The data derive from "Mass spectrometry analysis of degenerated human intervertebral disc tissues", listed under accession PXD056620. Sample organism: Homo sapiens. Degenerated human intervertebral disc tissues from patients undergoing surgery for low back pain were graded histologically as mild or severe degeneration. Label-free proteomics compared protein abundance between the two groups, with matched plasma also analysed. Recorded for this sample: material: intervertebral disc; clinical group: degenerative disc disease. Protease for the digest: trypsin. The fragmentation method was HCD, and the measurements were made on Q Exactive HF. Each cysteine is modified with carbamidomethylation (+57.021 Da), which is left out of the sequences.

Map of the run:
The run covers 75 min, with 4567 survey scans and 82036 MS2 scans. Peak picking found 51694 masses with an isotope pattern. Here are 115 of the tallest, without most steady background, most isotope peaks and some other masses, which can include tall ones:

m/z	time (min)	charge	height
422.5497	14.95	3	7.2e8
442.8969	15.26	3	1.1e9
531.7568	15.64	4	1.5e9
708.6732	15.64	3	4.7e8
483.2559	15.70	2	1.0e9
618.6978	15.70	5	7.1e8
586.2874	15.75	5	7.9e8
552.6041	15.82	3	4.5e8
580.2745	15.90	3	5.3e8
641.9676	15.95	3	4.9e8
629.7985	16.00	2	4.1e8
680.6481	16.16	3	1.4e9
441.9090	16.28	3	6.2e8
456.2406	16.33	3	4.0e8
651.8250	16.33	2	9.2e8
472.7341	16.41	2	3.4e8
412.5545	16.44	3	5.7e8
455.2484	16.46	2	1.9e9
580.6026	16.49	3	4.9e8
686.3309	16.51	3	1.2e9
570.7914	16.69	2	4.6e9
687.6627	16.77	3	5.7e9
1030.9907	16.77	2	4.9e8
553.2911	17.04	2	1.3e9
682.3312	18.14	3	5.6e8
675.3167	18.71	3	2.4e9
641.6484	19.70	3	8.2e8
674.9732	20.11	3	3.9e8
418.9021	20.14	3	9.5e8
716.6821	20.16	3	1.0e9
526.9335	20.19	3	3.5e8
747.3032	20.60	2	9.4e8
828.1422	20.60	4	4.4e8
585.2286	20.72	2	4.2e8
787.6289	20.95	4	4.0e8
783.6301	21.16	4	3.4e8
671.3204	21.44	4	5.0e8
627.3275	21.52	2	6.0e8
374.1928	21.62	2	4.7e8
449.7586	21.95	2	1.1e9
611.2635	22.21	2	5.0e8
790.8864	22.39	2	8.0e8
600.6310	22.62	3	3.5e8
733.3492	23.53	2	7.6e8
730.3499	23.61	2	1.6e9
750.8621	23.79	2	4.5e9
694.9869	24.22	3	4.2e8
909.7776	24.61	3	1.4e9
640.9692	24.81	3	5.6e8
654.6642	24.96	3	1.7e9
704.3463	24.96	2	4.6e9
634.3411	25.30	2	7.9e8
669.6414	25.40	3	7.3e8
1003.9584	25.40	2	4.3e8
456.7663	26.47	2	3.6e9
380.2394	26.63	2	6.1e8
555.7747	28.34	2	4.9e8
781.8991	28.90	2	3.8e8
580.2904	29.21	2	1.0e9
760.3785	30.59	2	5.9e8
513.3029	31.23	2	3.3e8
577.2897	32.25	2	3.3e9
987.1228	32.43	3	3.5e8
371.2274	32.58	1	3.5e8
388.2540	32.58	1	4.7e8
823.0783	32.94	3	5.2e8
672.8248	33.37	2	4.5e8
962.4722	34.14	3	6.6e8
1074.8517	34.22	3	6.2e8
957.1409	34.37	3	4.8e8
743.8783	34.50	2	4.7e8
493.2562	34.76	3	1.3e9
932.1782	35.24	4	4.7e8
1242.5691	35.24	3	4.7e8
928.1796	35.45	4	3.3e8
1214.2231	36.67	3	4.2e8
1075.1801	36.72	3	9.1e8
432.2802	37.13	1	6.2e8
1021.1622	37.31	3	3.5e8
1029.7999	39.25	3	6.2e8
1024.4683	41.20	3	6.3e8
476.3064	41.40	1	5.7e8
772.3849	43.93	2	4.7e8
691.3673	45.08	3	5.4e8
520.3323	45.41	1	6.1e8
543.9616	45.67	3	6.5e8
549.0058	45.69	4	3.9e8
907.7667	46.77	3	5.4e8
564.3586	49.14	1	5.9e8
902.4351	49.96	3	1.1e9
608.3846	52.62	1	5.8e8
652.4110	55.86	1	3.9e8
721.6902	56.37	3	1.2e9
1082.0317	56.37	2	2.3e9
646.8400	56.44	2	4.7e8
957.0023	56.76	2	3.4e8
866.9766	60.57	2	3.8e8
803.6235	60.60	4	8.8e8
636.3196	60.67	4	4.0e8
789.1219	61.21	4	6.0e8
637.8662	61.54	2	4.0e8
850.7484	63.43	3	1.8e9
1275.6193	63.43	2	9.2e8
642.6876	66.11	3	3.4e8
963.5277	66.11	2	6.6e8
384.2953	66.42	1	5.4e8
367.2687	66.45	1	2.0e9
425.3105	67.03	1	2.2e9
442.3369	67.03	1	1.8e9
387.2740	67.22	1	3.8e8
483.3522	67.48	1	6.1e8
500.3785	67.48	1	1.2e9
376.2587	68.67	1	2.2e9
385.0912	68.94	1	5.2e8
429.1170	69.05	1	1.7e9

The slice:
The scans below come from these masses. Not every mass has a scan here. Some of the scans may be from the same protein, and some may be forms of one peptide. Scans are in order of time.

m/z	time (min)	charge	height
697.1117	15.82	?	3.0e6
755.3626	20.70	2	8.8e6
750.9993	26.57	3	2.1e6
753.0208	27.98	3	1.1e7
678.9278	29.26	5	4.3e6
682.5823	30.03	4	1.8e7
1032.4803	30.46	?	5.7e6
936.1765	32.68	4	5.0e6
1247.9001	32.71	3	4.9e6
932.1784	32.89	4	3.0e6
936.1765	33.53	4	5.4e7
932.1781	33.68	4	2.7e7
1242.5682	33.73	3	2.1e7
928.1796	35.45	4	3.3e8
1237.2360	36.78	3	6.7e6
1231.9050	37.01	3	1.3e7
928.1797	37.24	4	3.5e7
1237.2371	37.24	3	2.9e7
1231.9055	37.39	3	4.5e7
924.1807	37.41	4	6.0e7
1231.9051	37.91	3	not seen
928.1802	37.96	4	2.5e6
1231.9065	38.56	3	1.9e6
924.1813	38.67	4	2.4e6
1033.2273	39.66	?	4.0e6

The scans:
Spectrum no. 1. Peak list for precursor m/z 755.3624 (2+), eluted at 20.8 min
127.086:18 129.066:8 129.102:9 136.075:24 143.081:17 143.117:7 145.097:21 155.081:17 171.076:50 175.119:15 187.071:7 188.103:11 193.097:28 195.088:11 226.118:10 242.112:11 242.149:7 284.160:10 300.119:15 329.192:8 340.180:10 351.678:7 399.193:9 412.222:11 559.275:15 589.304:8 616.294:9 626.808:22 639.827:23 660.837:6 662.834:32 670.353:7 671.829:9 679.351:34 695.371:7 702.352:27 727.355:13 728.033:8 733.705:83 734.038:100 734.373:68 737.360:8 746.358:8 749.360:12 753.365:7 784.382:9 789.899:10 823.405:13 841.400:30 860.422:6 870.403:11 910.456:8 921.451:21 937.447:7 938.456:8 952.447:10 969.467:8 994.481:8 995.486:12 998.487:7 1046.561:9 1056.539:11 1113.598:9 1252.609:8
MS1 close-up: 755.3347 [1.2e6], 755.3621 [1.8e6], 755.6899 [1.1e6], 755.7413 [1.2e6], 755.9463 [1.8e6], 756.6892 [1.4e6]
Ranking:
* AGEP[Oxidation]GLQGPAGP[Oxidation]P[Oxidation]GEK - 0.40
Protein: Collagen alpha-1(II) chain (COL2A1, P02458), if the peptide is right
Peak identities: 129.07 b2, 129.10 y1-H2O, 559.28 y5, 616.29 y6, 626.81 y13++, 746.36 p-H2O++, 784.38 y8, 823.41 b9, 841.40 y9, 952.45 y10-NH3, 969.47 y10, 1252.61 y13

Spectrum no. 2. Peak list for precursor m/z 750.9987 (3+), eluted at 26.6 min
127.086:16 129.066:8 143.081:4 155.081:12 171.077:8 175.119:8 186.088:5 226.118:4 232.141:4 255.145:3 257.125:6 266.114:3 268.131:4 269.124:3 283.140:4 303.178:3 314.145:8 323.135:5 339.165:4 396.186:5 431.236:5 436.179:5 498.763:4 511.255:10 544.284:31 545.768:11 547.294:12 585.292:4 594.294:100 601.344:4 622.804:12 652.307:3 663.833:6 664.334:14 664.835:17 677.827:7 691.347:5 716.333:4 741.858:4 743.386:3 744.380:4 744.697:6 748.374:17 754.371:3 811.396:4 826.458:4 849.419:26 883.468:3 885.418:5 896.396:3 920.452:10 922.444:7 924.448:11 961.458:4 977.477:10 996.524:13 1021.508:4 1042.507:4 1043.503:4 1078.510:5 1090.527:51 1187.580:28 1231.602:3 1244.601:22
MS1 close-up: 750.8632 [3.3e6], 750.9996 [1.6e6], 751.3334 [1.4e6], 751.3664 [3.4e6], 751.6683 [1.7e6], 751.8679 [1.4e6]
Ranking: none found

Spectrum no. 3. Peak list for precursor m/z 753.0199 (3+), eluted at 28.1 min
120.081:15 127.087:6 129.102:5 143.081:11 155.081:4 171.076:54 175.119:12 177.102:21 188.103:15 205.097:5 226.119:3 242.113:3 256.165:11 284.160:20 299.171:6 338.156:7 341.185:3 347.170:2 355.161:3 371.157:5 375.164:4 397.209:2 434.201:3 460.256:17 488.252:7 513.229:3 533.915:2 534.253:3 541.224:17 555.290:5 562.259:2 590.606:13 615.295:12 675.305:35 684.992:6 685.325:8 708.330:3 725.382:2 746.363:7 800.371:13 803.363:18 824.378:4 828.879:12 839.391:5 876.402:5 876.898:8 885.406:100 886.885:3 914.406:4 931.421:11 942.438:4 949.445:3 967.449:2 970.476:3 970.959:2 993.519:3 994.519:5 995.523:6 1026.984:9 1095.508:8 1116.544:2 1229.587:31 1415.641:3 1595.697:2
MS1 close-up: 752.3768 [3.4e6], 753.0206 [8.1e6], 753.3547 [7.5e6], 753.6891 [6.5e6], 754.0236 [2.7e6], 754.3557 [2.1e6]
Ranking:
* GFP[Oxidation]GLP[Oxidation]GPSGEP[Oxidation]GKQGAP[Oxidation]GASGDR - 0.75
Protein: Collagen alpha-1(II) chain (COL2A1, P02458), if the peptide is right
Peak identities: 120.08 imm. F, 127.09 int GP-CO, 143.08 int P[Oxidation]G-CO, 155.08 int GP, 171.08 int P[Oxidation]G, 175.12 y1, 177.10 a2, 205.10 b2, 242.11 int GPS, 284.16 int P[Oxidation]GL, 299.17 int P[Oxidation]GK, 338.16 y7++, 341.19 int GLP[Oxidation]G, 347.17 y3, 355.16 int P[Oxidation]GPS, 371.16 int PSGE, 375.16 b4, 397.21 int P[Oxidation]GLP[Oxidation], 434.20 y4, 460.26 a5, 488.25 b5, 541.22 int P[Oxidation]GPSGE, 555.29 int P[Oxidation]GKQGA, 562.26 y6, 615.30 y13++, 675.31 y7, 684.99 y22+++, 685.33 y22+++ iso1, 708.33 y15++, 800.37 y17++, 803.36 y9, 828.88 y18++, 839.39 b18-H2O++, 876.40 y19-H2O++, 876.90 y19-H2O++ iso1, 885.41 y19++, 914.41 y10-NH3, 931.42 y10, 1026.98 y22++, 1116.54 y12, 1229.59 y13, 1415.64 y15

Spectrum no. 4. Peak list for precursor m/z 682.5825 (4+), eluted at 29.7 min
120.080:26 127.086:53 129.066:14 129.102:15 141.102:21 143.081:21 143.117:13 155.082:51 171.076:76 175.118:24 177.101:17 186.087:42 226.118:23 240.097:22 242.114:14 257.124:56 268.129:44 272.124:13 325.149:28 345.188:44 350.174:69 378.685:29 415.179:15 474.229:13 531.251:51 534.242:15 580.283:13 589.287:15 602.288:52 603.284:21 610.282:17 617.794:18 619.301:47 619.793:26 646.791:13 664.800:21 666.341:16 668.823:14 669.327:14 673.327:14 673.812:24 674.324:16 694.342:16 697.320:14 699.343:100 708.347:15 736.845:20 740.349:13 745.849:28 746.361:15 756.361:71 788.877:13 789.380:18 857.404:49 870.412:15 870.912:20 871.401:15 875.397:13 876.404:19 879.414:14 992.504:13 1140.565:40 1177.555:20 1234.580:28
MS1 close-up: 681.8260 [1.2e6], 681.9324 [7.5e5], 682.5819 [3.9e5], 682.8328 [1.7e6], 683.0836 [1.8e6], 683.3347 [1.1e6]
Ranking:
* QGAP[Oxidation]GASGDRGPP[Oxidation]GPVGPP[Oxidation]GLTGPAGEP[Oxidation]GR - 0.30
Protein: Collagen alpha-1(II) chain (COL2A1, P02458), if the peptide is right
Peak identities: 127.09 int GP-CO, 129.07 int GA, 143.08 int P[Oxidation]G-CO, 155.08 int GP, 171.08 int P[Oxidation]G, 175.12 y1, 186.09 b2, 226.12 int GPA, 240.10 b3-NH3, 242.11 int GAP[Oxidation], 257.12 b3, 268.13 int GPP[Oxidation], 325.15 int GPP[Oxidation]G, 345.19 y3, 350.17 y7++, 378.69 y8++, 474.23 y4, 531.25 y5, 534.24 b12++, 602.29 y6, 610.28 b14-H2O++, 699.34 y7, 736.85 b17-H2O++, 745.85 b17++, 756.36 y8, 857.40 y9, 870.41 b20-H2O++, 870.91 b20-H2O++ iso1, 879.41 b20++, 1140.57 y12

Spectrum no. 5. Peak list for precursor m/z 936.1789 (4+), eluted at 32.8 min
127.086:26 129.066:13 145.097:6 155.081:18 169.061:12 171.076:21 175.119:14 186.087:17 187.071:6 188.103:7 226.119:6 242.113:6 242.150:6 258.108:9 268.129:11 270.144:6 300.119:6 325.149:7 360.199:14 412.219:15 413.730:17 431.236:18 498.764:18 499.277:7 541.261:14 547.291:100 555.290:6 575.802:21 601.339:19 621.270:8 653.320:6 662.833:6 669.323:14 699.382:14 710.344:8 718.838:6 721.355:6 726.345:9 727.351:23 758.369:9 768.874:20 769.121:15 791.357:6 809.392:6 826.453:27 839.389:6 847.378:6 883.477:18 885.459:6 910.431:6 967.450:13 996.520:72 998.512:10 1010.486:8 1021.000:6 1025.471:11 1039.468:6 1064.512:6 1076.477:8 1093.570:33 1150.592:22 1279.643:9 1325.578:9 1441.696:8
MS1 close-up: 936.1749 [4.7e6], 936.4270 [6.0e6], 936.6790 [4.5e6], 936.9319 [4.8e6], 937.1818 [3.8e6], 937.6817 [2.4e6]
Ranking:
* AGEP[Oxidation]GLQGP[Oxidation]AGP[Oxidation]P[Oxidation]GEKGEP[Oxidation]GDDGPSGAEGPP[Oxidation]GPQGLAGQR - 0.40
* AGEP[Oxidation]GLQGP[Oxidation]AGPP[Oxidation]GEKGEP[Oxidation]GDDGP[Oxidation]SGAEGPP[Oxidation]GPQGLAGQR - 0.25
Protein: Collagen alpha-1(II) chain (COL2A1, P02458), if the peptide is right
Peak identities (first sequence): 127.09 int GP-CO, 129.07 b2, 155.08 int GP, 169.06 int GE-H2O, 171.08 int P[Oxidation]G, 175.12 y1, 186.09 int QG, 187.07 int GE, 226.12 int PQ, 242.11 int GP[Oxidation]A, 242.15 int LQ, 258.11 b3, 268.13 int GPP[Oxidation], 300.12 int GEP[Oxidation], 325.15 int GPP[Oxidation]G, 360.20 y3, 412.22 int P[Oxidation]GLQ, 413.73 y8++, 431.24 y4, 498.76 y10++, 541.26 b6, 547.29 y11++, 575.80 y12++, 601.34 y6, 669.32 b7, 726.35 b8, 826.45 y8, 839.39 b9, 847.38 b18++, 883.48 y9, 910.43 b10, 967.45 b11, 996.52 y10, 1093.57 y11, 1150.59 y12, 1279.64 y13

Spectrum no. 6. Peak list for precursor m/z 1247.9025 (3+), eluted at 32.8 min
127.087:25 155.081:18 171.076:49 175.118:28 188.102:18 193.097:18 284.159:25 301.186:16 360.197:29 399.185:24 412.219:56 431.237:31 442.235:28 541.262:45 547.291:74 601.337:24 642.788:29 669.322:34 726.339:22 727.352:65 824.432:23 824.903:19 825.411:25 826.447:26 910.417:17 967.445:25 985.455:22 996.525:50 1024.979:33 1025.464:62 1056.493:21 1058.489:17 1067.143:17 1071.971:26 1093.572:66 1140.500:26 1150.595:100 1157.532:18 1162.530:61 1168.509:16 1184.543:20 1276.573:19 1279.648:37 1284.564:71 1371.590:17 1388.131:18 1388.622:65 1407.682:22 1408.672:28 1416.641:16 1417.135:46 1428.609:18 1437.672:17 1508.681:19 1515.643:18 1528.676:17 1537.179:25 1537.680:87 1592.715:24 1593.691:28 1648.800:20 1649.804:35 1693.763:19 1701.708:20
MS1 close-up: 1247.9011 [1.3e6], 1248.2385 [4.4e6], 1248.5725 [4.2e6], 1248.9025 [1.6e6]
Ranking:
* AGEP[Oxidation]GLQGP[Oxidation]AGP[Oxidation]P[Oxidation]GEKGEP[Oxidation]GDDGPSGAEGPP[Oxidation]GPQGLAGQR - 0.35
Protein: Collagen alpha-1(II) chain (COL2A1, P02458), if the peptide is right
Peak identities: 127.09 int GP-CO, 155.08 int GP, 171.08 int P[Oxidation]G, 175.12 y1, 284.16 int P[Oxidation]GL, 360.20 y3, 412.22 int P[Oxidation]GLQ, 431.24 y4, 442.24 y9++, 541.26 b6, 547.29 y11++, 601.34 y6, 669.32 b7, 726.34 b8, 824.90 y18++, 825.41 y18++ iso1, 826.45 y8, 910.42 b10, 967.45 b11, 996.53 y10, 1024.98 y22++, 1093.57 y11, 1150.60 y12, 1279.65 y13, 1388.13 y29++, 1407.68 y15, 1416.64 y30++, 1417.14 y30++ iso1, 1508.68 y32++, 1528.68 y33-NH3++, 1537.18 y33++, 1537.68 y33++ iso1, 1592.72 y34-NH3++, 1648.80 y18, 1649.80 y18 iso1, 1693.76 b18

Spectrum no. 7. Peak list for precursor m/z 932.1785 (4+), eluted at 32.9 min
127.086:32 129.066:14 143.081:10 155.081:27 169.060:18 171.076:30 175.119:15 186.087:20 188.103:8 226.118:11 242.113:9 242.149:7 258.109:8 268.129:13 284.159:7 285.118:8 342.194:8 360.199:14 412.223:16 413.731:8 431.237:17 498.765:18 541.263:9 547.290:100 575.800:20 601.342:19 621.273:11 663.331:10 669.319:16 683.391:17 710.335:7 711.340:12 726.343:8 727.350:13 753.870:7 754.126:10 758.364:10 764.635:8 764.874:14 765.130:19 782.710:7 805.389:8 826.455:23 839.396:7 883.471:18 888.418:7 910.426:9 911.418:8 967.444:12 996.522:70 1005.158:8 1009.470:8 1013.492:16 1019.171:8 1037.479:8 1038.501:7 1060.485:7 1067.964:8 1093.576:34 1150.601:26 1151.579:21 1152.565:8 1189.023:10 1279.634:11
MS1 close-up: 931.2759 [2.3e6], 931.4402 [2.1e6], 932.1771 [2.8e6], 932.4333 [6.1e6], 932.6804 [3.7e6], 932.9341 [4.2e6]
Ranking:
* AGEP[Oxidation]GLQGP[Oxidation]AGPP[Oxidation]GEKGEP[Oxidation]GDDGPSGAEGPP[Oxidation]GPQGLAGQR - 0.30
Protein: Collagen alpha-1(II) chain (COL2A1, P02458), if the peptide is right
Peak identities: 127.09 int GP-CO, 129.07 b2, 143.08 int P[Oxidation]G-CO, 155.08 int GP, 171.08 int P[Oxidation]G, 175.12 y1, 186.09 int QG, 226.12 int PQ, 242.11 int GP[Oxidation]A, 242.15 int LQ, 258.11 b3, 268.13 int GPP[Oxidation], 284.16 int P[Oxidation]GL, 360.20 y3, 413.73 y8++, 431.24 y4, 498.77 y10++, 541.26 b6, 547.29 y11++, 575.80 y12++, 601.34 y6, 669.32 b7, 726.34 b8, 826.46 y8, 839.40 b9, 883.47 y9, 910.43 b10, 967.44 b11, 996.52 y10, 1067.96 b23++, 1093.58 y11, 1150.60 y12, 1279.63 y13

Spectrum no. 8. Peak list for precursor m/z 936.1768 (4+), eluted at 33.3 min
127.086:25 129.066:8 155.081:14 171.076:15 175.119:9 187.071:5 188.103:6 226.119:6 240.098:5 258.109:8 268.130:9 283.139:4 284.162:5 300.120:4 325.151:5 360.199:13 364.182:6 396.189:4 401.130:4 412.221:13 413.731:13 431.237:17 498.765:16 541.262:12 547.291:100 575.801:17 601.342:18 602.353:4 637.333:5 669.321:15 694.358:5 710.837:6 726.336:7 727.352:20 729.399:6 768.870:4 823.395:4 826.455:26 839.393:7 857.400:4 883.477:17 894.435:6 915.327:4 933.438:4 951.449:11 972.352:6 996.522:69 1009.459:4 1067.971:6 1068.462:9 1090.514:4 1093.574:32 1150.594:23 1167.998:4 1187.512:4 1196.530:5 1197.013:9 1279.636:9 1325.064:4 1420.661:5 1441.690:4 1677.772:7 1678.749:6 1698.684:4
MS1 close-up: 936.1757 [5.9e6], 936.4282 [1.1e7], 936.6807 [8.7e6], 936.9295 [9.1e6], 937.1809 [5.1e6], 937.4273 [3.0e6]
Ranking:
* AGEP[Oxidation]GLQGPAGP[Oxidation]P[Oxidation]GEKGEP[Oxidation]GDDGP[Oxidation]SGAEGPP[Oxidation]GPQGLAGQR - 0.70
Protein: Collagen alpha-1(II) chain (COL2A1, P02458), if the peptide is right
Peak identities: 127.09 int GP-CO, 129.07 b2, 155.08 int GP, 171.08 int P[Oxidation]G, 175.12 y1, 187.07 int GE, 226.12 int PQ, 240.10 b3-H2O, 258.11 b3, 268.13 int GPP[Oxidation], 283.14 int QGP, 284.16 int P[Oxidation]GL, 300.12 int GEP[Oxidation], 325.15 int GPP[Oxidation]G, 360.20 y3, 396.19 int P[Oxidation]GPQ, 401.13 int P[Oxidation]GDD, 412.22 int P[Oxidation]GLQ, 413.73 y8++, 431.24 y4, 498.77 y10++, 541.26 b6, 547.29 y11++, 575.80 y12++, 601.34 y6, 669.32 b7, 726.34 b8, 729.40 y7, 823.40 b9, 826.46 y8, 839.39 b18++, 883.48 y9, 894.44 b10, 933.44 b11-H2O, 951.45 b11, 996.52 y10, 1067.97 b23++, 1093.57 y11, 1150.59 y12, 1168.00 b25++, 1187.51 b26-H2O++, 1279.64 y13, 1325.06 b29++, 1677.77 b18

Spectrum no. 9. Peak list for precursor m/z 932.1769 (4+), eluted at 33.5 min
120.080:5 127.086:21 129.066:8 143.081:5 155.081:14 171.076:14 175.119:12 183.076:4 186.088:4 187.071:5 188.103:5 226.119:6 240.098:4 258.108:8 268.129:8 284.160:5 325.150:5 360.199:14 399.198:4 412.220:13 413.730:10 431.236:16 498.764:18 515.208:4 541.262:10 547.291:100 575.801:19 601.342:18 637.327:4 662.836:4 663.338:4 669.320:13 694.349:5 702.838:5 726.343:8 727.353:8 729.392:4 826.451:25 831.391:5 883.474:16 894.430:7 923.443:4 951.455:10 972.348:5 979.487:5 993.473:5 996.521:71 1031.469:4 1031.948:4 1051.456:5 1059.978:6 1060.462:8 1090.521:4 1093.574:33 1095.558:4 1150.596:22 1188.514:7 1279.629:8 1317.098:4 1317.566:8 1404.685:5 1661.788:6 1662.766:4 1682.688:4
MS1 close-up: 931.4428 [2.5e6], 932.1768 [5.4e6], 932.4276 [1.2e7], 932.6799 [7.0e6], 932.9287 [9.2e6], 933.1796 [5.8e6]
Ranking:
* AGEP[Oxidation]GLQGPAGPP[Oxidation]GEKGEP[Oxidation]GDDGP[Oxidation]SGAEGPP[Oxidation]GPQGLAGQR - 0.65
Protein: Collagen alpha-1(II) chain (COL2A1, P02458), if the peptide is right
Peak identities: 127.09 int GP-CO, 129.07 b2, 143.08 int P[Oxidation]G-CO, 155.08 int GP, 171.08 int P[Oxidation]G, 175.12 y1, 186.09 int QG, 187.07 int GE, 226.12 int PQ, 240.10 b3-H2O, 258.11 b3, 268.13 int GPP[Oxidation], 284.16 int P[Oxidation]GL, 325.15 int GPP[Oxidation]G, 360.20 y3, 412.22 int P[Oxidation]GLQ, 413.73 y8++, 431.24 y4, 498.76 y10++, 515.21 int P[Oxidation]SGAEG, 541.26 b6, 547.29 y11++, 575.80 y12++, 601.34 y6, 669.32 b7, 726.34 b8, 729.39 y7, 826.45 y8, 831.39 b18++, 883.47 y9, 894.43 b10, 951.46 b11, 979.49 y10-NH3, 996.52 y10, 1051.46 b23-NH3++, 1093.57 y11, 1150.60 y12, 1188.51 b26++, 1279.63 y13, 1661.79 b18

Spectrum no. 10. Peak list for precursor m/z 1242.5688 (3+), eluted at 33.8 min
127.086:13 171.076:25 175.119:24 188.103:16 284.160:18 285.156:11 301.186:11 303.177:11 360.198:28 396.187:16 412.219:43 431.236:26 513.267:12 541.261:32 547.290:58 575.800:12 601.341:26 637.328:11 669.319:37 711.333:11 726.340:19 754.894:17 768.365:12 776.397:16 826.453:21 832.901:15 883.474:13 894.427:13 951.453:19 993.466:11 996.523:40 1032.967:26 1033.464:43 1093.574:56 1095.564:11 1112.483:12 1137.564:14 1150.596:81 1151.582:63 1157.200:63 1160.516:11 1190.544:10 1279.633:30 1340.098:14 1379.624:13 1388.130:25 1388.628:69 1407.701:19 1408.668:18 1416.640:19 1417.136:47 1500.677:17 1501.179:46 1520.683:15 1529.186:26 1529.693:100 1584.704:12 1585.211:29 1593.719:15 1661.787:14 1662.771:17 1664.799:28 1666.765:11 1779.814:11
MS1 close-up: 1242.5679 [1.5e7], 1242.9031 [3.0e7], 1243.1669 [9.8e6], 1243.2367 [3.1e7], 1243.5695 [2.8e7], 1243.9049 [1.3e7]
Ranking:
* AGEP[Oxidation]GLQGPAGPP[Oxidation]GEKGEP[Oxidation]GDDGP[Oxidation]SGAEGPP[Oxidation]GPQGLAGQR - 0.65
Protein: Collagen alpha-1(II) chain (COL2A1, P02458), if the peptide is right
Peak identities: 171.08 int P[Oxidation]G, 175.12 y1, 284.16 int P[Oxidation]GL, 303.18 y2, 360.20 y3, 396.19 int P[Oxidation]GPQ, 412.22 int P[Oxidation]GLQ, 431.24 y4, 513.27 a6, 541.26 b6, 547.29 y11++, 575.80 y12++, 601.34 y6, 669.32 b7, 726.34 b8, 826.45 y8, 832.90 y18++, 883.47 y9, 894.43 b10, 951.45 b11, 996.52 y10, 1032.97 y22++, 1033.46 y22++ iso1, 1093.57 y11, 1150.60 y12, 1279.63 y13, 1379.62 y29-NH3++, 1388.13 y29++, 1388.63 y29++ iso1, 1407.70 y15, 1416.64 y30++, 1417.14 y30++ iso1, 1500.68 y32++, 1501.18 y32++ iso1, 1520.68 y33-NH3++, 1529.19 y33++, 1584.70 y34-NH3++, 1585.21 y34-NH3++ iso1, 1661.79 b18, 1664.80 y18, 1779.81 y19

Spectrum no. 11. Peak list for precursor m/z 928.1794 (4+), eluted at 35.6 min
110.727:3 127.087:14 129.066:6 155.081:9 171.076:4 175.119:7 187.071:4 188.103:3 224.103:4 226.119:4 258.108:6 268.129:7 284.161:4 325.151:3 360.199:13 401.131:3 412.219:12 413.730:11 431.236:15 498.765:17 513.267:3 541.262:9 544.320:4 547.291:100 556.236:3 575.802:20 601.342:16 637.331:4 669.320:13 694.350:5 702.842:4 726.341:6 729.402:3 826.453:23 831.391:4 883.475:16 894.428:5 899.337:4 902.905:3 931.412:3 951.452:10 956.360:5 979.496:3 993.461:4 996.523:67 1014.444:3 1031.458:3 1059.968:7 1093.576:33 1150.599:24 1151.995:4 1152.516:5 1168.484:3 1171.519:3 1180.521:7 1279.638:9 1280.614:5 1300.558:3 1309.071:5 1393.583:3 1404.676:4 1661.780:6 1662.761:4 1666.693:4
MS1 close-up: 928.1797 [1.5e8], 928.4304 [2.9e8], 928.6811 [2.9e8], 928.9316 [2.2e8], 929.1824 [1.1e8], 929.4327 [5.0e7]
Ranking:
* AGEP[Oxidation]GLQGPAGPP[Oxidation]GEKGEP[Oxidation]GDDGPSGAEGPP[Oxidation]GPQGLAGQR - 0.65
Protein: Collagen alpha-1(II) chain (COL2A1, P02458), if the peptide is right
Peak identities: 127.09 int GP-CO, 129.07 b2, 155.08 int GP, 171.08 int P[Oxidation]G, 175.12 y1, 187.07 int GE, 226.12 int PQ, 258.11 b3, 268.13 int GPP[Oxidation], 284.16 int P[Oxidation]GL, 325.15 int GPP[Oxidation]G, 360.20 y3, 401.13 int P[Oxidation]GDD, 412.22 int P[Oxidation]GLQ, 413.73 y8++, 431.24 y4, 498.77 y10++, 513.27 a6, 541.26 b6, 544.32 y5, 547.29 y11++, 575.80 y12++, 601.34 y6, 669.32 b7, 726.34 b8, 729.40 y7, 826.45 y8, 831.39 b18++, 883.48 y9, 894.43 b10, 931.41 y20-NH3++, 951.45 b11, 979.50 y10-NH3, 996.52 y10, 1031.46 b22++, 1059.97 b23++, 1093.58 y11, 1150.60 y12, 1171.52 b26-H2O++, 1180.52 b26++, 1279.64 y13, 1300.56 b29-NH3++, 1309.07 b29++, 1661.78 b18

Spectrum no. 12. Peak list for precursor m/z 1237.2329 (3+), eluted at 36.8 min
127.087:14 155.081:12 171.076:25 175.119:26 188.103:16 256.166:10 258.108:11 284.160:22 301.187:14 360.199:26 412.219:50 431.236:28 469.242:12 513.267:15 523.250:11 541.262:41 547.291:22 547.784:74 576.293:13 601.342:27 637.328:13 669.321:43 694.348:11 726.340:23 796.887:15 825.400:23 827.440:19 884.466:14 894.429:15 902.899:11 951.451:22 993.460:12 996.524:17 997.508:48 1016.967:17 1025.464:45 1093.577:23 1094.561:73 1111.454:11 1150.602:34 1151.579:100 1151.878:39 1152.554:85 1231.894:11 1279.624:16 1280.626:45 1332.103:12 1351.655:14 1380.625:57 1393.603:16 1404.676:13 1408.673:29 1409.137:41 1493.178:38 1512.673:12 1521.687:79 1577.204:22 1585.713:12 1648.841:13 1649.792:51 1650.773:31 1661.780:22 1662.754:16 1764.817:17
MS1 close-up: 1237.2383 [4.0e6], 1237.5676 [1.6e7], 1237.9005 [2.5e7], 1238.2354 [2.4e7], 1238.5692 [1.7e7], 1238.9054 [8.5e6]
Ranking:
* AGEP[Oxidation]GLQGPAGPP[Oxidation]GEKGEP[Oxidation]GDDGPSGAEGPP[Oxidation]GPQGLAGQR - 0.30
Protein: Collagen alpha-1(II) chain (COL2A1, P02458), if the peptide is right
Peak identities: 175.12 y1, 258.11 b3, 284.16 int P[Oxidation]GL, 360.20 y3, 412.22 int P[Oxidation]GLQ, 431.24 y4, 469.24 int P[Oxidation]GLQG, 513.27 a6, 523.25 b6-H2O, 541.26 b6, 547.29 y11++, 601.34 y6, 669.32 b7, 726.34 b8, 894.43 b10, 951.45 b11, 996.52 y10, 1093.58 y11, 1150.60 y12, 1512.67 y33-NH3++, 1661.78 b18

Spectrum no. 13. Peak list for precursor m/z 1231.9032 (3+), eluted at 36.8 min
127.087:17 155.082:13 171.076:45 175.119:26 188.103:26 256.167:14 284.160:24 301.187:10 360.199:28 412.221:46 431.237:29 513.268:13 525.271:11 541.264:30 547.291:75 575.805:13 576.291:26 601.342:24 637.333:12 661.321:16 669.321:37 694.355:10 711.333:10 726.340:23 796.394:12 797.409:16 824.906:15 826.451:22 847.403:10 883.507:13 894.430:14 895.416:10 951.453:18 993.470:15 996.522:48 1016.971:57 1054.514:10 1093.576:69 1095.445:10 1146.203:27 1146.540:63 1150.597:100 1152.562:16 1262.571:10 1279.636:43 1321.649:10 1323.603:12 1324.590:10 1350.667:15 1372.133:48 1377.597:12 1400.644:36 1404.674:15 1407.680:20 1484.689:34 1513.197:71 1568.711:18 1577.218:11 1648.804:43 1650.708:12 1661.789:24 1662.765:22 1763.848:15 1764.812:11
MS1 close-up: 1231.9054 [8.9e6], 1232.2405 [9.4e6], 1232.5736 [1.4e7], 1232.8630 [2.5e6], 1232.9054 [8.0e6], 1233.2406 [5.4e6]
Ranking:
* AGEP[Oxidation]GLQGPAGPP[Oxidation]GEKGEPGDDGPSGAEGPP[Oxidation]GPQGLAGQR - 0.65
Protein: Collagen alpha-1(II) chain (COL2A1, P02458), if the peptide is right
Peak identities: 127.09 int GP-CO, 155.08 int GP, 171.08 int P[Oxidation]G, 175.12 y1, 284.16 int P[Oxidation]GL, 360.20 y3, 412.22 int P[Oxidation]GLQ, 431.24 y4, 513.27 a6, 525.27 int PP[Oxidation]GEK, 541.26 b6, 547.29 y11++, 575.81 y12++, 601.34 y6, 669.32 b7, 726.34 b8, 796.39 y17++, 824.91 y18++, 826.45 y8, 894.43 b10, 951.45 b11, 996.52 y10, 1016.97 y22++, 1093.58 y11, 1146.20 y37+++, 1146.54 y37+++ iso1, 1150.60 y12, 1279.64 y13, 1323.60 y28++, 1350.67 y14, 1372.13 y29++, 1400.64 y30++, 1484.69 y32++, 1513.20 y33++, 1568.71 y34-NH3++, 1577.22 y34++, 1648.80 y18, 1661.79 b18

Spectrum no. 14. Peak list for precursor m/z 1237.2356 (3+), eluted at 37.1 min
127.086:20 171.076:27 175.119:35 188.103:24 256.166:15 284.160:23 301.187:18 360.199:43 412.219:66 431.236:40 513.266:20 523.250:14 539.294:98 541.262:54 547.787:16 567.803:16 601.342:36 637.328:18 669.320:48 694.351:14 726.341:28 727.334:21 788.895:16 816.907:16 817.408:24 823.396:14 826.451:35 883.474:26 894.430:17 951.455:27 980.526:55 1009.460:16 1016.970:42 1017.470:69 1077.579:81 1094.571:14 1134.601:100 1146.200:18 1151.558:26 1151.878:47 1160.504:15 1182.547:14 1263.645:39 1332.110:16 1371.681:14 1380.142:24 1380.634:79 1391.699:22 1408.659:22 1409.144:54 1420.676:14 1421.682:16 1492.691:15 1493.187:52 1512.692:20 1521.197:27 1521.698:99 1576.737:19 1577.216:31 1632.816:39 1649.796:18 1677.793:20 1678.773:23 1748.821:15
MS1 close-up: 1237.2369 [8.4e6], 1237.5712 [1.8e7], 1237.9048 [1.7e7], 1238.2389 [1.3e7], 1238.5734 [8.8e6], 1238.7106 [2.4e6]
Ranking:
* AGEP[Oxidation]GLQGPAGP[Oxidation]P[Oxidation]GEKGEP[Oxidation]GDDGPSGAEGPPGPQGLAGQR - 0.35
Protein: Collagen alpha-1(II) chain (COL2A1, P02458), if the peptide is right
Peak identities: 171.08 int P[Oxidation]G, 175.12 y1, 284.16 int P[Oxidation]GL, 360.20 y3, 412.22 int P[Oxidation]GLQ, 431.24 y4, 513.27 a6, 523.25 b6-H2O, 539.29 y11++, 541.26 b6, 567.80 y12++, 601.34 y6, 669.32 b7, 726.34 b8, 816.91 y18++, 817.41 y18++ iso1, 823.40 b9, 826.45 y8, 883.47 y9, 894.43 b10, 951.46 b11, 980.53 y10, 1016.97 y22++, 1017.47 y22++ iso1, 1077.58 y11, 1134.60 y12, 1263.65 y13, 1391.70 y15, 1492.69 y32++, 1493.19 y32++ iso1, 1512.69 y33-NH3++, 1521.20 y33++, 1632.82 y18

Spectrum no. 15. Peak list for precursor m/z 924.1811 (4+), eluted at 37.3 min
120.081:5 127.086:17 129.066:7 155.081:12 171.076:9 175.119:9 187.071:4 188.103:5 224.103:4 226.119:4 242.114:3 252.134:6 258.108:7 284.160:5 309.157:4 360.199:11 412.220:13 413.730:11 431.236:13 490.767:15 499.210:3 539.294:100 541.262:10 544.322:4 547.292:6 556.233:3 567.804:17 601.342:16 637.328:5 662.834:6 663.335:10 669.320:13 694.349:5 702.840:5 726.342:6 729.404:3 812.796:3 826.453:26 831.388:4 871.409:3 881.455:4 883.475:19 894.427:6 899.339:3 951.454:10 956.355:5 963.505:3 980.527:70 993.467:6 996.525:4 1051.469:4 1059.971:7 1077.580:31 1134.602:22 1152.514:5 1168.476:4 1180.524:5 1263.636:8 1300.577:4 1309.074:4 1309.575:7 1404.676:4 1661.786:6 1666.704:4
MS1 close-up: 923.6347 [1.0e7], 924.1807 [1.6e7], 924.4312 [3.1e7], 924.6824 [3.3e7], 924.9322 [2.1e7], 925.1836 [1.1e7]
Ranking:
* AGEP[Oxidation]GLQGPAGPP[Oxidation]GEKGEP[Oxidation]GDDGPSGAEGPPGPQGLAGQR - 0.65
Protein: Collagen alpha-1(II) chain (COL2A1, P02458), if the peptide is right
Peak identities: 127.09 int GP-CO, 129.07 b2, 155.08 int GP, 171.08 int P[Oxidation]G, 175.12 y1, 187.07 int GE, 224.10 int GPS-H2O, 226.12 int PQ, 242.11 int GPS, 252.13 int GPP, 258.11 b3, 284.16 int P[Oxidation]GL, 309.16 int GPPG, 360.20 y3, 412.22 int P[Oxidation]GLQ, 413.73 y8++, 431.24 y4, 490.77 y10++, 539.29 y11++, 541.26 b6, 544.32 y5, 567.80 y12++, 601.34 y6, 669.32 b7, 726.34 b8, 729.40 y7, 826.45 y8, 831.39 b18++, 883.48 y9, 894.43 b10, 951.45 b11, 963.51 y10-NH3, 980.53 y10, 1059.97 b23++, 1077.58 y11, 1134.60 y12, 1180.52 b26++, 1263.64 y13, 1309.07 b29++, 1309.58 b29++ iso1, 1661.79 b18

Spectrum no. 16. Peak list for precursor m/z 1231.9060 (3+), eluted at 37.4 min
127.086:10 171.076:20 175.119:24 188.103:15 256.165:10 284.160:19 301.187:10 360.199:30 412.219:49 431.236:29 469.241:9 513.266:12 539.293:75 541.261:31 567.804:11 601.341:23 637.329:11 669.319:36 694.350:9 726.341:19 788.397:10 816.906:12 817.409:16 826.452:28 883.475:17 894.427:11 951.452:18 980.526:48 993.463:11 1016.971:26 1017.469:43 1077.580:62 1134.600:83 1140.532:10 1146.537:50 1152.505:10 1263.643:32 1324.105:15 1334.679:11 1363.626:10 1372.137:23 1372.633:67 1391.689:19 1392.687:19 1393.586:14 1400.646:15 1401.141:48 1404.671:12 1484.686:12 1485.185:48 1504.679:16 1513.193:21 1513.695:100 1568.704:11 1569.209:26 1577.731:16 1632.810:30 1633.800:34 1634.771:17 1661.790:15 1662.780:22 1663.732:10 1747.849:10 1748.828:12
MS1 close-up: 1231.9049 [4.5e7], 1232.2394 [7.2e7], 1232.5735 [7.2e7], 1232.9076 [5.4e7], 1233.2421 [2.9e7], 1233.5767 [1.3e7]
Ranking:
* AGEP[Oxidation]GLQGPAGPP[Oxidation]GEKGEP[Oxidation]GDDGPSGAEGPPGPQGLAGQR - 0.65
Protein: Collagen alpha-1(II) chain (COL2A1, P02458), if the peptide is right
Peak identities: 171.08 int P[Oxidation]G, 175.12 y1, 284.16 int P[Oxidation]GL, 360.20 y3, 412.22 int P[Oxidation]GLQ, 431.24 y4, 469.24 int P[Oxidation]GLQG, 513.27 a6, 539.29 y11++, 541.26 b6, 567.80 y12++, 601.34 y6, 669.32 b7, 726.34 b8, 788.40 y17++, 816.91 y18++, 817.41 y18++ iso1, 826.45 y8, 883.48 y9, 894.43 b10, 951.45 b11, 980.53 y10, 1016.97 y22++, 1017.47 y22++ iso1, 1077.58 y11, 1134.60 y12, 1263.64 y13, 1334.68 y14, 1363.63 y29-NH3++, 1372.14 y29++, 1372.63 y29++ iso1, 1391.69 y15, 1392.69 y15 iso1, 1400.65 y30++, 1401.14 y30++ iso1, 1484.69 y32++, 1504.68 y33-NH3++, 1513.19 y33++, 1568.70 y34-NH3++, 1569.21 y34-NH3++ iso1, 1632.81 y18, 1633.80 y18 iso1, 1747.85 y19

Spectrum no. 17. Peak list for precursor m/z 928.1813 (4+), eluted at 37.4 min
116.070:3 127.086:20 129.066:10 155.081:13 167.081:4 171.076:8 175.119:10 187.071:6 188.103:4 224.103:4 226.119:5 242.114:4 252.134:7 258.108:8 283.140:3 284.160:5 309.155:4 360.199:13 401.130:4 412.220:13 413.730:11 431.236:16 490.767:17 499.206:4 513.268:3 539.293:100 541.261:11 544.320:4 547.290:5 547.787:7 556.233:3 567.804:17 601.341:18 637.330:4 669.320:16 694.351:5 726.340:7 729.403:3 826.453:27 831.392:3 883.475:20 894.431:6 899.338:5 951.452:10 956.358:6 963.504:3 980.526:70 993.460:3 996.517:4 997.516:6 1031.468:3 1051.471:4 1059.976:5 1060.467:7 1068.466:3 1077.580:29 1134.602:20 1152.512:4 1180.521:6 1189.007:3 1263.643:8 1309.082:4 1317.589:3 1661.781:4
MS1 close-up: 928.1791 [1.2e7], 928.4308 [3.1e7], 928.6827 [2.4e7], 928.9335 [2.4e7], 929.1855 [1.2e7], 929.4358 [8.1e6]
Ranking: no confident match

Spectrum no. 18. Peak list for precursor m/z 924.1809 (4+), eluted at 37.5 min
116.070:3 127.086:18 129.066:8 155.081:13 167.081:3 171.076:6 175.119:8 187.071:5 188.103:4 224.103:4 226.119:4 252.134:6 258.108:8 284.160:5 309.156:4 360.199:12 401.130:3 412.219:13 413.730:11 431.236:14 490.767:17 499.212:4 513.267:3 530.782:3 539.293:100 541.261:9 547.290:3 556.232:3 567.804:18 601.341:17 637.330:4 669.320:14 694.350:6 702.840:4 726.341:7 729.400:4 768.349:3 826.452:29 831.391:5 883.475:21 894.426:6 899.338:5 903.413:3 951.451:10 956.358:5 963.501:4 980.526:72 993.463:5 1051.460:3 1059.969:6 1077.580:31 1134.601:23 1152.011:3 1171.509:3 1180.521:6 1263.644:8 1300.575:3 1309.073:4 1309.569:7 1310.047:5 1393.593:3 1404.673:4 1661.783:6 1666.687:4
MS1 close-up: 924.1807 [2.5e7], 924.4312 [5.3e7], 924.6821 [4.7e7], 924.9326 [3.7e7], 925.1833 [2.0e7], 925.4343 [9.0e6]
Ranking:
* AGEP[Oxidation]GLQGPAGPP[Oxidation]GEKGEP[Oxidation]GDDGPSGAEGPPGPQGLAGQR - 0.65
Protein: Collagen alpha-1(II) chain (COL2A1, P02458), if the peptide is right
Peak identities: 127.09 int GP-CO, 129.07 b2, 155.08 int GP, 171.08 int P[Oxidation]G, 175.12 y1, 187.07 int GE, 226.12 int PQ, 252.13 int GPP, 258.11 b3, 284.16 int P[Oxidation]GL, 309.16 int GPPG, 360.20 y3, 401.13 int P[Oxidation]GDD, 412.22 int P[Oxidation]GLQ, 413.73 y8++, 431.24 y4, 490.77 y10++, 499.21 int PSGAEG, 513.27 a6, 530.78 y11-NH3++, 539.29 y11++, 541.26 b6, 567.80 y12++, 601.34 y6, 669.32 b7, 726.34 b8, 729.40 y7, 826.45 y8, 831.39 b18++, 883.48 y9, 894.43 b10, 951.45 b11, 963.50 y10-NH3, 980.53 y10, 1059.97 b23++, 1077.58 y11, 1134.60 y12, 1152.01 b25++, 1171.51 b26-H2O++, 1180.52 b26++, 1263.64 y13, 1309.07 b29++, 1309.57 b29++ iso1, 1661.78 b18

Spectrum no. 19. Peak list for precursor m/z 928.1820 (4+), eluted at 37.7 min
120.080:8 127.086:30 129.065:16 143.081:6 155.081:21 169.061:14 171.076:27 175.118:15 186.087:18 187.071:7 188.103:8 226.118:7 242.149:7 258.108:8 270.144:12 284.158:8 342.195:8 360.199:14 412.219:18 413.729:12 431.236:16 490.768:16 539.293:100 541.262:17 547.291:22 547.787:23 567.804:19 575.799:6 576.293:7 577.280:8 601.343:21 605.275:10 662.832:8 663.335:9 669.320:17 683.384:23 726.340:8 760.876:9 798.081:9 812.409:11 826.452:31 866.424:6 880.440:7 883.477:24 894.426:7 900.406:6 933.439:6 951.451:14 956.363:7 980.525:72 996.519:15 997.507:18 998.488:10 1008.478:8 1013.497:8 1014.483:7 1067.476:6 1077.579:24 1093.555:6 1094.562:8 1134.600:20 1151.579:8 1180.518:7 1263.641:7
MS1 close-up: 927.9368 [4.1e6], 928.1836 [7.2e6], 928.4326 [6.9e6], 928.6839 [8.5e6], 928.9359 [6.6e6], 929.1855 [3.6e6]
Ranking:
* AGEP[Oxidation]GLQGPAGP[Oxidation]P[Oxidation]GEKGEP[Oxidation]GDDGPSGAEGPPGPQGLAGQR - 0.20
* AGEP[Oxidation]GLQGPAGPP[Oxidation]GEKGEP[Oxidation]GDDGP[Oxidation]SGAEGPPGPQGLAGQR - 0.20
Protein: Collagen alpha-1(II) chain (COL2A1, P02458), if the peptide is right
Peak identities (first sequence): 127.09 int GP-CO, 129.07 b2, 143.08 int P[Oxidation]G-CO, 155.08 int GP, 169.06 int GE-H2O, 171.08 int P[Oxidation]G, 175.12 y1, 186.09 int QG, 187.07 int GE, 226.12 int PQ, 242.15 int LQ, 258.11 b3, 284.16 int P[Oxidation]GL, 360.20 y3, 412.22 int P[Oxidation]GLQ, 413.73 y8++, 431.24 y4, 490.77 y10++, 539.29 y11++, 541.26 b6, 567.80 y12++, 601.34 y6, 669.32 b7, 726.34 b8, 826.45 y8, 883.48 y9, 894.43 b10, 933.44 b11-H2O, 951.45 b11, 980.53 y10, 1077.58 y11, 1134.60 y12, 1263.64 y13

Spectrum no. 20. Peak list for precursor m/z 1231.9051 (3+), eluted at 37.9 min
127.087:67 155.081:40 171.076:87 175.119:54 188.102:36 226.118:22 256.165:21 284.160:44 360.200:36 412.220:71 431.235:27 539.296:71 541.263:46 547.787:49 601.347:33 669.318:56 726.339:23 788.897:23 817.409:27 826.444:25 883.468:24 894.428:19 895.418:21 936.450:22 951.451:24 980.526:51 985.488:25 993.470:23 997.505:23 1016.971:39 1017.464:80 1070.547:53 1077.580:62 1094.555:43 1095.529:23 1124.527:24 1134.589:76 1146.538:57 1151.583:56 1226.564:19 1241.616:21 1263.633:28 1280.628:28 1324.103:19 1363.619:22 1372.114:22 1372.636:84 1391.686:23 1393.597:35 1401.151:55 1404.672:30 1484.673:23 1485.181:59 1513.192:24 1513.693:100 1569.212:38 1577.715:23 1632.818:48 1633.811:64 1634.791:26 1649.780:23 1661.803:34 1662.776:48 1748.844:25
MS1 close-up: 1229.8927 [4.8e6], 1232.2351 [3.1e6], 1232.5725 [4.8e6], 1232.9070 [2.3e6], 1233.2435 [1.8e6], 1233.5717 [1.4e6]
Ranking:
* AGEP[Oxidation]GLQGPAGPP[Oxidation]GEKGEP[Oxidation]GDDGPSGAEGPPGPQGLAGQR - 0.35
Protein: Collagen alpha-1(II) chain (COL2A1, P02458), if the peptide is right
Peak identities: 175.12 y1, 226.12 int GPA, 284.16 int P[Oxidation]GL, 360.20 y3, 412.22 int P[Oxidation]GLQ, 431.24 y4, 539.30 y11++, 541.26 b6, 601.35 y6, 669.32 b7, 726.34 b8, 826.44 y8, 883.47 y9, 894.43 b10, 951.45 b11, 980.53 y10, 1016.97 y22++, 1017.46 y22++ iso1, 1077.58 y11, 1134.59 y12, 1263.63 y13, 1363.62 y29-NH3++, 1372.11 y29++, 1391.69 y15, 1484.67 y32++, 1485.18 y32++ iso1, 1513.19 y33++, 1632.82 y18, 1633.81 y18 iso1, 1661.80 b18

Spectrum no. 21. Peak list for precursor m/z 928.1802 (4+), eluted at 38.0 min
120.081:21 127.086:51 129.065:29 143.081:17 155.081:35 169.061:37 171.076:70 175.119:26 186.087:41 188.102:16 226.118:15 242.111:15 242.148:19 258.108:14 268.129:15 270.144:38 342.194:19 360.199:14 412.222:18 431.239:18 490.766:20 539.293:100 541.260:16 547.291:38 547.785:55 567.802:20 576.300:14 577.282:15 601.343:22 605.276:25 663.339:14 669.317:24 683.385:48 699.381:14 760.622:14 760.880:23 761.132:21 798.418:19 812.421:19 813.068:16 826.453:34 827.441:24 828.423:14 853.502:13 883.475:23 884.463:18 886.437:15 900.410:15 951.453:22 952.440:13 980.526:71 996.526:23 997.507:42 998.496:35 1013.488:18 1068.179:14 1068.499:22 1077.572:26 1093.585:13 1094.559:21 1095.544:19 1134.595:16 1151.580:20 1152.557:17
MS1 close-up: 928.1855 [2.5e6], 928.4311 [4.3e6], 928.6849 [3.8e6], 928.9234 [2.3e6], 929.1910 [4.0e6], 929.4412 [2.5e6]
Ranking:
* AGEP[Oxidation]GLQGPAGP[Oxidation]P[Oxidation]GEKGEP[Oxidation]GDDGPSGAEGPPGPQGLAGQR - 0.15
* AGEP[Oxidation]GLQGPAGPP[Oxidation]GEKGEP[Oxidation]GDDGP[Oxidation]SGAEGPPGPQGLAGQR - 0.15
Protein: Collagen alpha-1(II) chain (COL2A1, P02458), if the peptide is right
Peak identities (first sequence): 129.07 b2, 175.12 y1, 226.12 int GPA, 242.11 int AGP[Oxidation], 242.15 int GLA, 258.11 b3, 360.20 y3, 431.24 y4, 490.77 y10++, 539.29 y11++, 541.26 b6, 567.80 y12++, 601.34 y6, 669.32 b7, 826.45 y8, 883.48 y9, 951.45 b11, 980.53 y10, 1077.57 y11, 1134.60 y12

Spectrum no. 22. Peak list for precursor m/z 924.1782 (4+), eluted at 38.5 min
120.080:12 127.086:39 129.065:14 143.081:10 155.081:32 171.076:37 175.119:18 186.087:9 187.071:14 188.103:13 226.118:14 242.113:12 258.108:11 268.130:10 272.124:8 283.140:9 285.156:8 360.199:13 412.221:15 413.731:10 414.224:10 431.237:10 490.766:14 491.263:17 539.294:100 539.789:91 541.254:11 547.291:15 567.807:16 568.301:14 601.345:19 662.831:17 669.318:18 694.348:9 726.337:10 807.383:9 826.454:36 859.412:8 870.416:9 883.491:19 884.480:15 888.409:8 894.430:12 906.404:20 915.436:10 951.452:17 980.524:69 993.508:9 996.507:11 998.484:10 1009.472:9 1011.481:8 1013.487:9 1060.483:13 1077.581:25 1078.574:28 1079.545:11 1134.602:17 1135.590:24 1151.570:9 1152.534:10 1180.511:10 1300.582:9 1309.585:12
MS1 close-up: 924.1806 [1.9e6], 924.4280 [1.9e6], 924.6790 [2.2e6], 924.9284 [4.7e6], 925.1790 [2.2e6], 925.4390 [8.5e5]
Ranking:
* AGEP[Oxidation]GLQGPAGPP[Oxidation]GEKGEP[Oxidation]GDDGPSGAEGPPGPQGLAGQR - 0.30
Protein: Collagen alpha-1(II) chain (COL2A1, P02458), if the peptide is right
Peak identities: 127.09 int GP-CO, 129.07 b2, 143.08 int P[Oxidation]G-CO, 155.08 int GP, 171.08 int P[Oxidation]G, 175.12 y1, 186.09 int QG, 187.07 int GE, 226.12 int PQ, 242.11 int GPS, 258.11 b3, 268.13 int GPP[Oxidation], 283.14 int QGP, 360.20 y3, 412.22 int P[Oxidation]GLQ, 413.73 y8++, 431.24 y4, 490.77 y10++, 491.26 y10++ iso1, 539.29 y11++, 541.25 b6, 567.81 y12++, 601.35 y6, 669.32 b7, 726.34 b8, 826.45 y8, 894.43 b10, 951.45 b11, 980.52 y10, 1077.58 y11, 1134.60 y12, 1180.51 b26++

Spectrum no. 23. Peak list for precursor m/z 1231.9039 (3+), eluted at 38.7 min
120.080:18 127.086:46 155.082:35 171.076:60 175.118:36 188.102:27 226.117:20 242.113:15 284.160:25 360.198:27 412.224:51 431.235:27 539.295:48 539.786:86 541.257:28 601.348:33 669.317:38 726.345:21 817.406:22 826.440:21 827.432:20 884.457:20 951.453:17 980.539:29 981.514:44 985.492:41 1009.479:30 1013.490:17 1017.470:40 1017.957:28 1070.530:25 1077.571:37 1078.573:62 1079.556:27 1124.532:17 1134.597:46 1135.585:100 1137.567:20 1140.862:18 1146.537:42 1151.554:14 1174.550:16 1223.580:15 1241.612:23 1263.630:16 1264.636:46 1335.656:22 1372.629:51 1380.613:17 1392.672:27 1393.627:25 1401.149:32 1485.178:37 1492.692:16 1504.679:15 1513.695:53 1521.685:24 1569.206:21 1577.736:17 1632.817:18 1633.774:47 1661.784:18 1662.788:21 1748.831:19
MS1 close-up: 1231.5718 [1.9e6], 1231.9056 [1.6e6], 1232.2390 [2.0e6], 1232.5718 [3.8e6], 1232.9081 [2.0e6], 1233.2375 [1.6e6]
Ranking:
* AGEP[Oxidation]GLQGPAGPP[Oxidation]GEKGEP[Oxidation]GDDGPSGAEGPPGPQGLAGQR - 0.35
Protein: Collagen alpha-1(II) chain (COL2A1, P02458), if the peptide is right
Peak identities: 175.12 y1, 226.12 int GPA, 242.11 int GPS, 284.16 int P[Oxidation]GL, 360.20 y3, 431.24 y4, 539.30 y11++, 541.26 b6, 601.35 y6, 669.32 b7, 726.35 b8, 826.44 y8, 951.45 b11, 980.54 y10, 1077.57 y11, 1134.60 y12, 1263.63 y13, 1504.68 y33-NH3++, 1632.82 y18, 1633.77 y35++, 1661.78 b18, 1662.79 b18 iso1

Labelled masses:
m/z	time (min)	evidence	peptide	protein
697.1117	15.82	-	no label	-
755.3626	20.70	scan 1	AGEP[Oxidation]GLQGPAGP[Oxidation]P[Oxidation]GEK (only a guess)	COL2A1, if the peptide is right
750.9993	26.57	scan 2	no label	-
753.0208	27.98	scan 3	GFP[Oxidation]GLP[Oxidation]GPSGEP[Oxidation]GKQGAP[Oxidation]GASGDR (uncertain)	COL2A1, if the peptide is right
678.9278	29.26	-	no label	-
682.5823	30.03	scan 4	QGAP[Oxidation]GASGDRGPP[Oxidation]GPVGPP[Oxidation]GLTGPAGEP[Oxidation]GR (only a guess)	COL2A1, if the peptide is right
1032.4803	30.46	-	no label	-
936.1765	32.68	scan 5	AGEP[Oxidation]GLQGP[Oxidation]AGP[Oxidation]P[Oxidation]GEKGEP[Oxidation]GDDGPSGAEGPP[Oxidation]GPQGLAGQR (only a guess)	COL2A1, if the peptide is right
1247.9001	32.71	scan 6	AGEP[Oxidation]GLQGP[Oxidation]AGP[Oxidation]P[Oxidation]GEKGEP[Oxidation]GDDGPSGAEGPP[Oxidation]GPQGLAGQR (only a guess)	COL2A1, if the peptide is right
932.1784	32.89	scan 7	AGEP[Oxidation]GLQGP[Oxidation]AGPP[Oxidation]GEKGEP[Oxidation]GDDGPSGAEGPP[Oxidation]GPQGLAGQR (only a guess)	COL2A1, if the peptide is right
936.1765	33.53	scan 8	AGEP[Oxidation]GLQGPAGP[Oxidation]P[Oxidation]GEKGEP[Oxidation]GDDGP[Oxidation]SGAEGPP[Oxidation]GPQGLAGQR (uncertain)	COL2A1, if the peptide is right
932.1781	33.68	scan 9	AGEP[Oxidation]GLQGPAGPP[Oxidation]GEKGEP[Oxidation]GDDGP[Oxidation]SGAEGPP[Oxidation]GPQGLAGQR (uncertain)	COL2A1, if the peptide is right
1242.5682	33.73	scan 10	AGEP[Oxidation]GLQGPAGPP[Oxidation]GEKGEP[Oxidation]GDDGP[Oxidation]SGAEGPP[Oxidation]GPQGLAGQR (uncertain)	COL2A1, if the peptide is right
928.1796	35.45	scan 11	AGEP[Oxidation]GLQGPAGPP[Oxidation]GEKGEP[Oxidation]GDDGPSGAEGPP[Oxidation]GPQGLAGQR (uncertain)	COL2A1, if the peptide is right
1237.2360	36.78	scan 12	AGEP[Oxidation]GLQGPAGPP[Oxidation]GEKGEP[Oxidation]GDDGPSGAEGPP[Oxidation]GPQGLAGQR (only a guess)	COL2A1, if the peptide is right
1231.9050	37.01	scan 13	AGEP[Oxidation]GLQGPAGPP[Oxidation]GEKGEPGDDGPSGAEGPP[Oxidation]GPQGLAGQR (uncertain)	COL2A1, if the peptide is right
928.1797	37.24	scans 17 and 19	AGEP[Oxidation]GLQGPAGP[Oxidation]P[Oxidation]GEKGEP[Oxidation]GDDGPSGAEGPPGPQGLAGQR (only a guess)	COL2A1, if the peptide is right
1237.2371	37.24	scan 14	AGEP[Oxidation]GLQGPAGP[Oxidation]P[Oxidation]GEKGEP[Oxidation]GDDGPSGAEGPPGPQGLAGQR (only a guess)	COL2A1, if the peptide is right
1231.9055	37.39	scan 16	AGEP[Oxidation]GLQGPAGPP[Oxidation]GEKGEP[Oxidation]GDDGPSGAEGPPGPQGLAGQR (uncertain)	COL2A1, if the peptide is right
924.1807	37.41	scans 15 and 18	AGEP[Oxidation]GLQGPAGPP[Oxidation]GEKGEP[Oxidation]GDDGPSGAEGPPGPQGLAGQR (uncertain)	COL2A1, if the peptide is right
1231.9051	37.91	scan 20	AGEP[Oxidation]GLQGPAGPP[Oxidation]GEKGEP[Oxidation]GDDGPSGAEGPPGPQGLAGQR (only a guess)	COL2A1, if the peptide is right
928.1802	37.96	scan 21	AGEP[Oxidation]GLQGPAGP[Oxidation]P[Oxidation]GEKGEP[Oxidation]GDDGPSGAEGPPGPQGLAGQR (only a guess)	COL2A1, if the peptide is right
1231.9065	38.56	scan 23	AGEP[Oxidation]GLQGPAGPP[Oxidation]GEKGEP[Oxidation]GDDGPSGAEGPPGPQGLAGQR (only a guess)	COL2A1, if the peptide is right
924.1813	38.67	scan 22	AGEP[Oxidation]GLQGPAGPP[Oxidation]GEKGEP[Oxidation]GDDGPSGAEGPPGPQGLAGQR (only a guess)	COL2A1, if the peptide is right
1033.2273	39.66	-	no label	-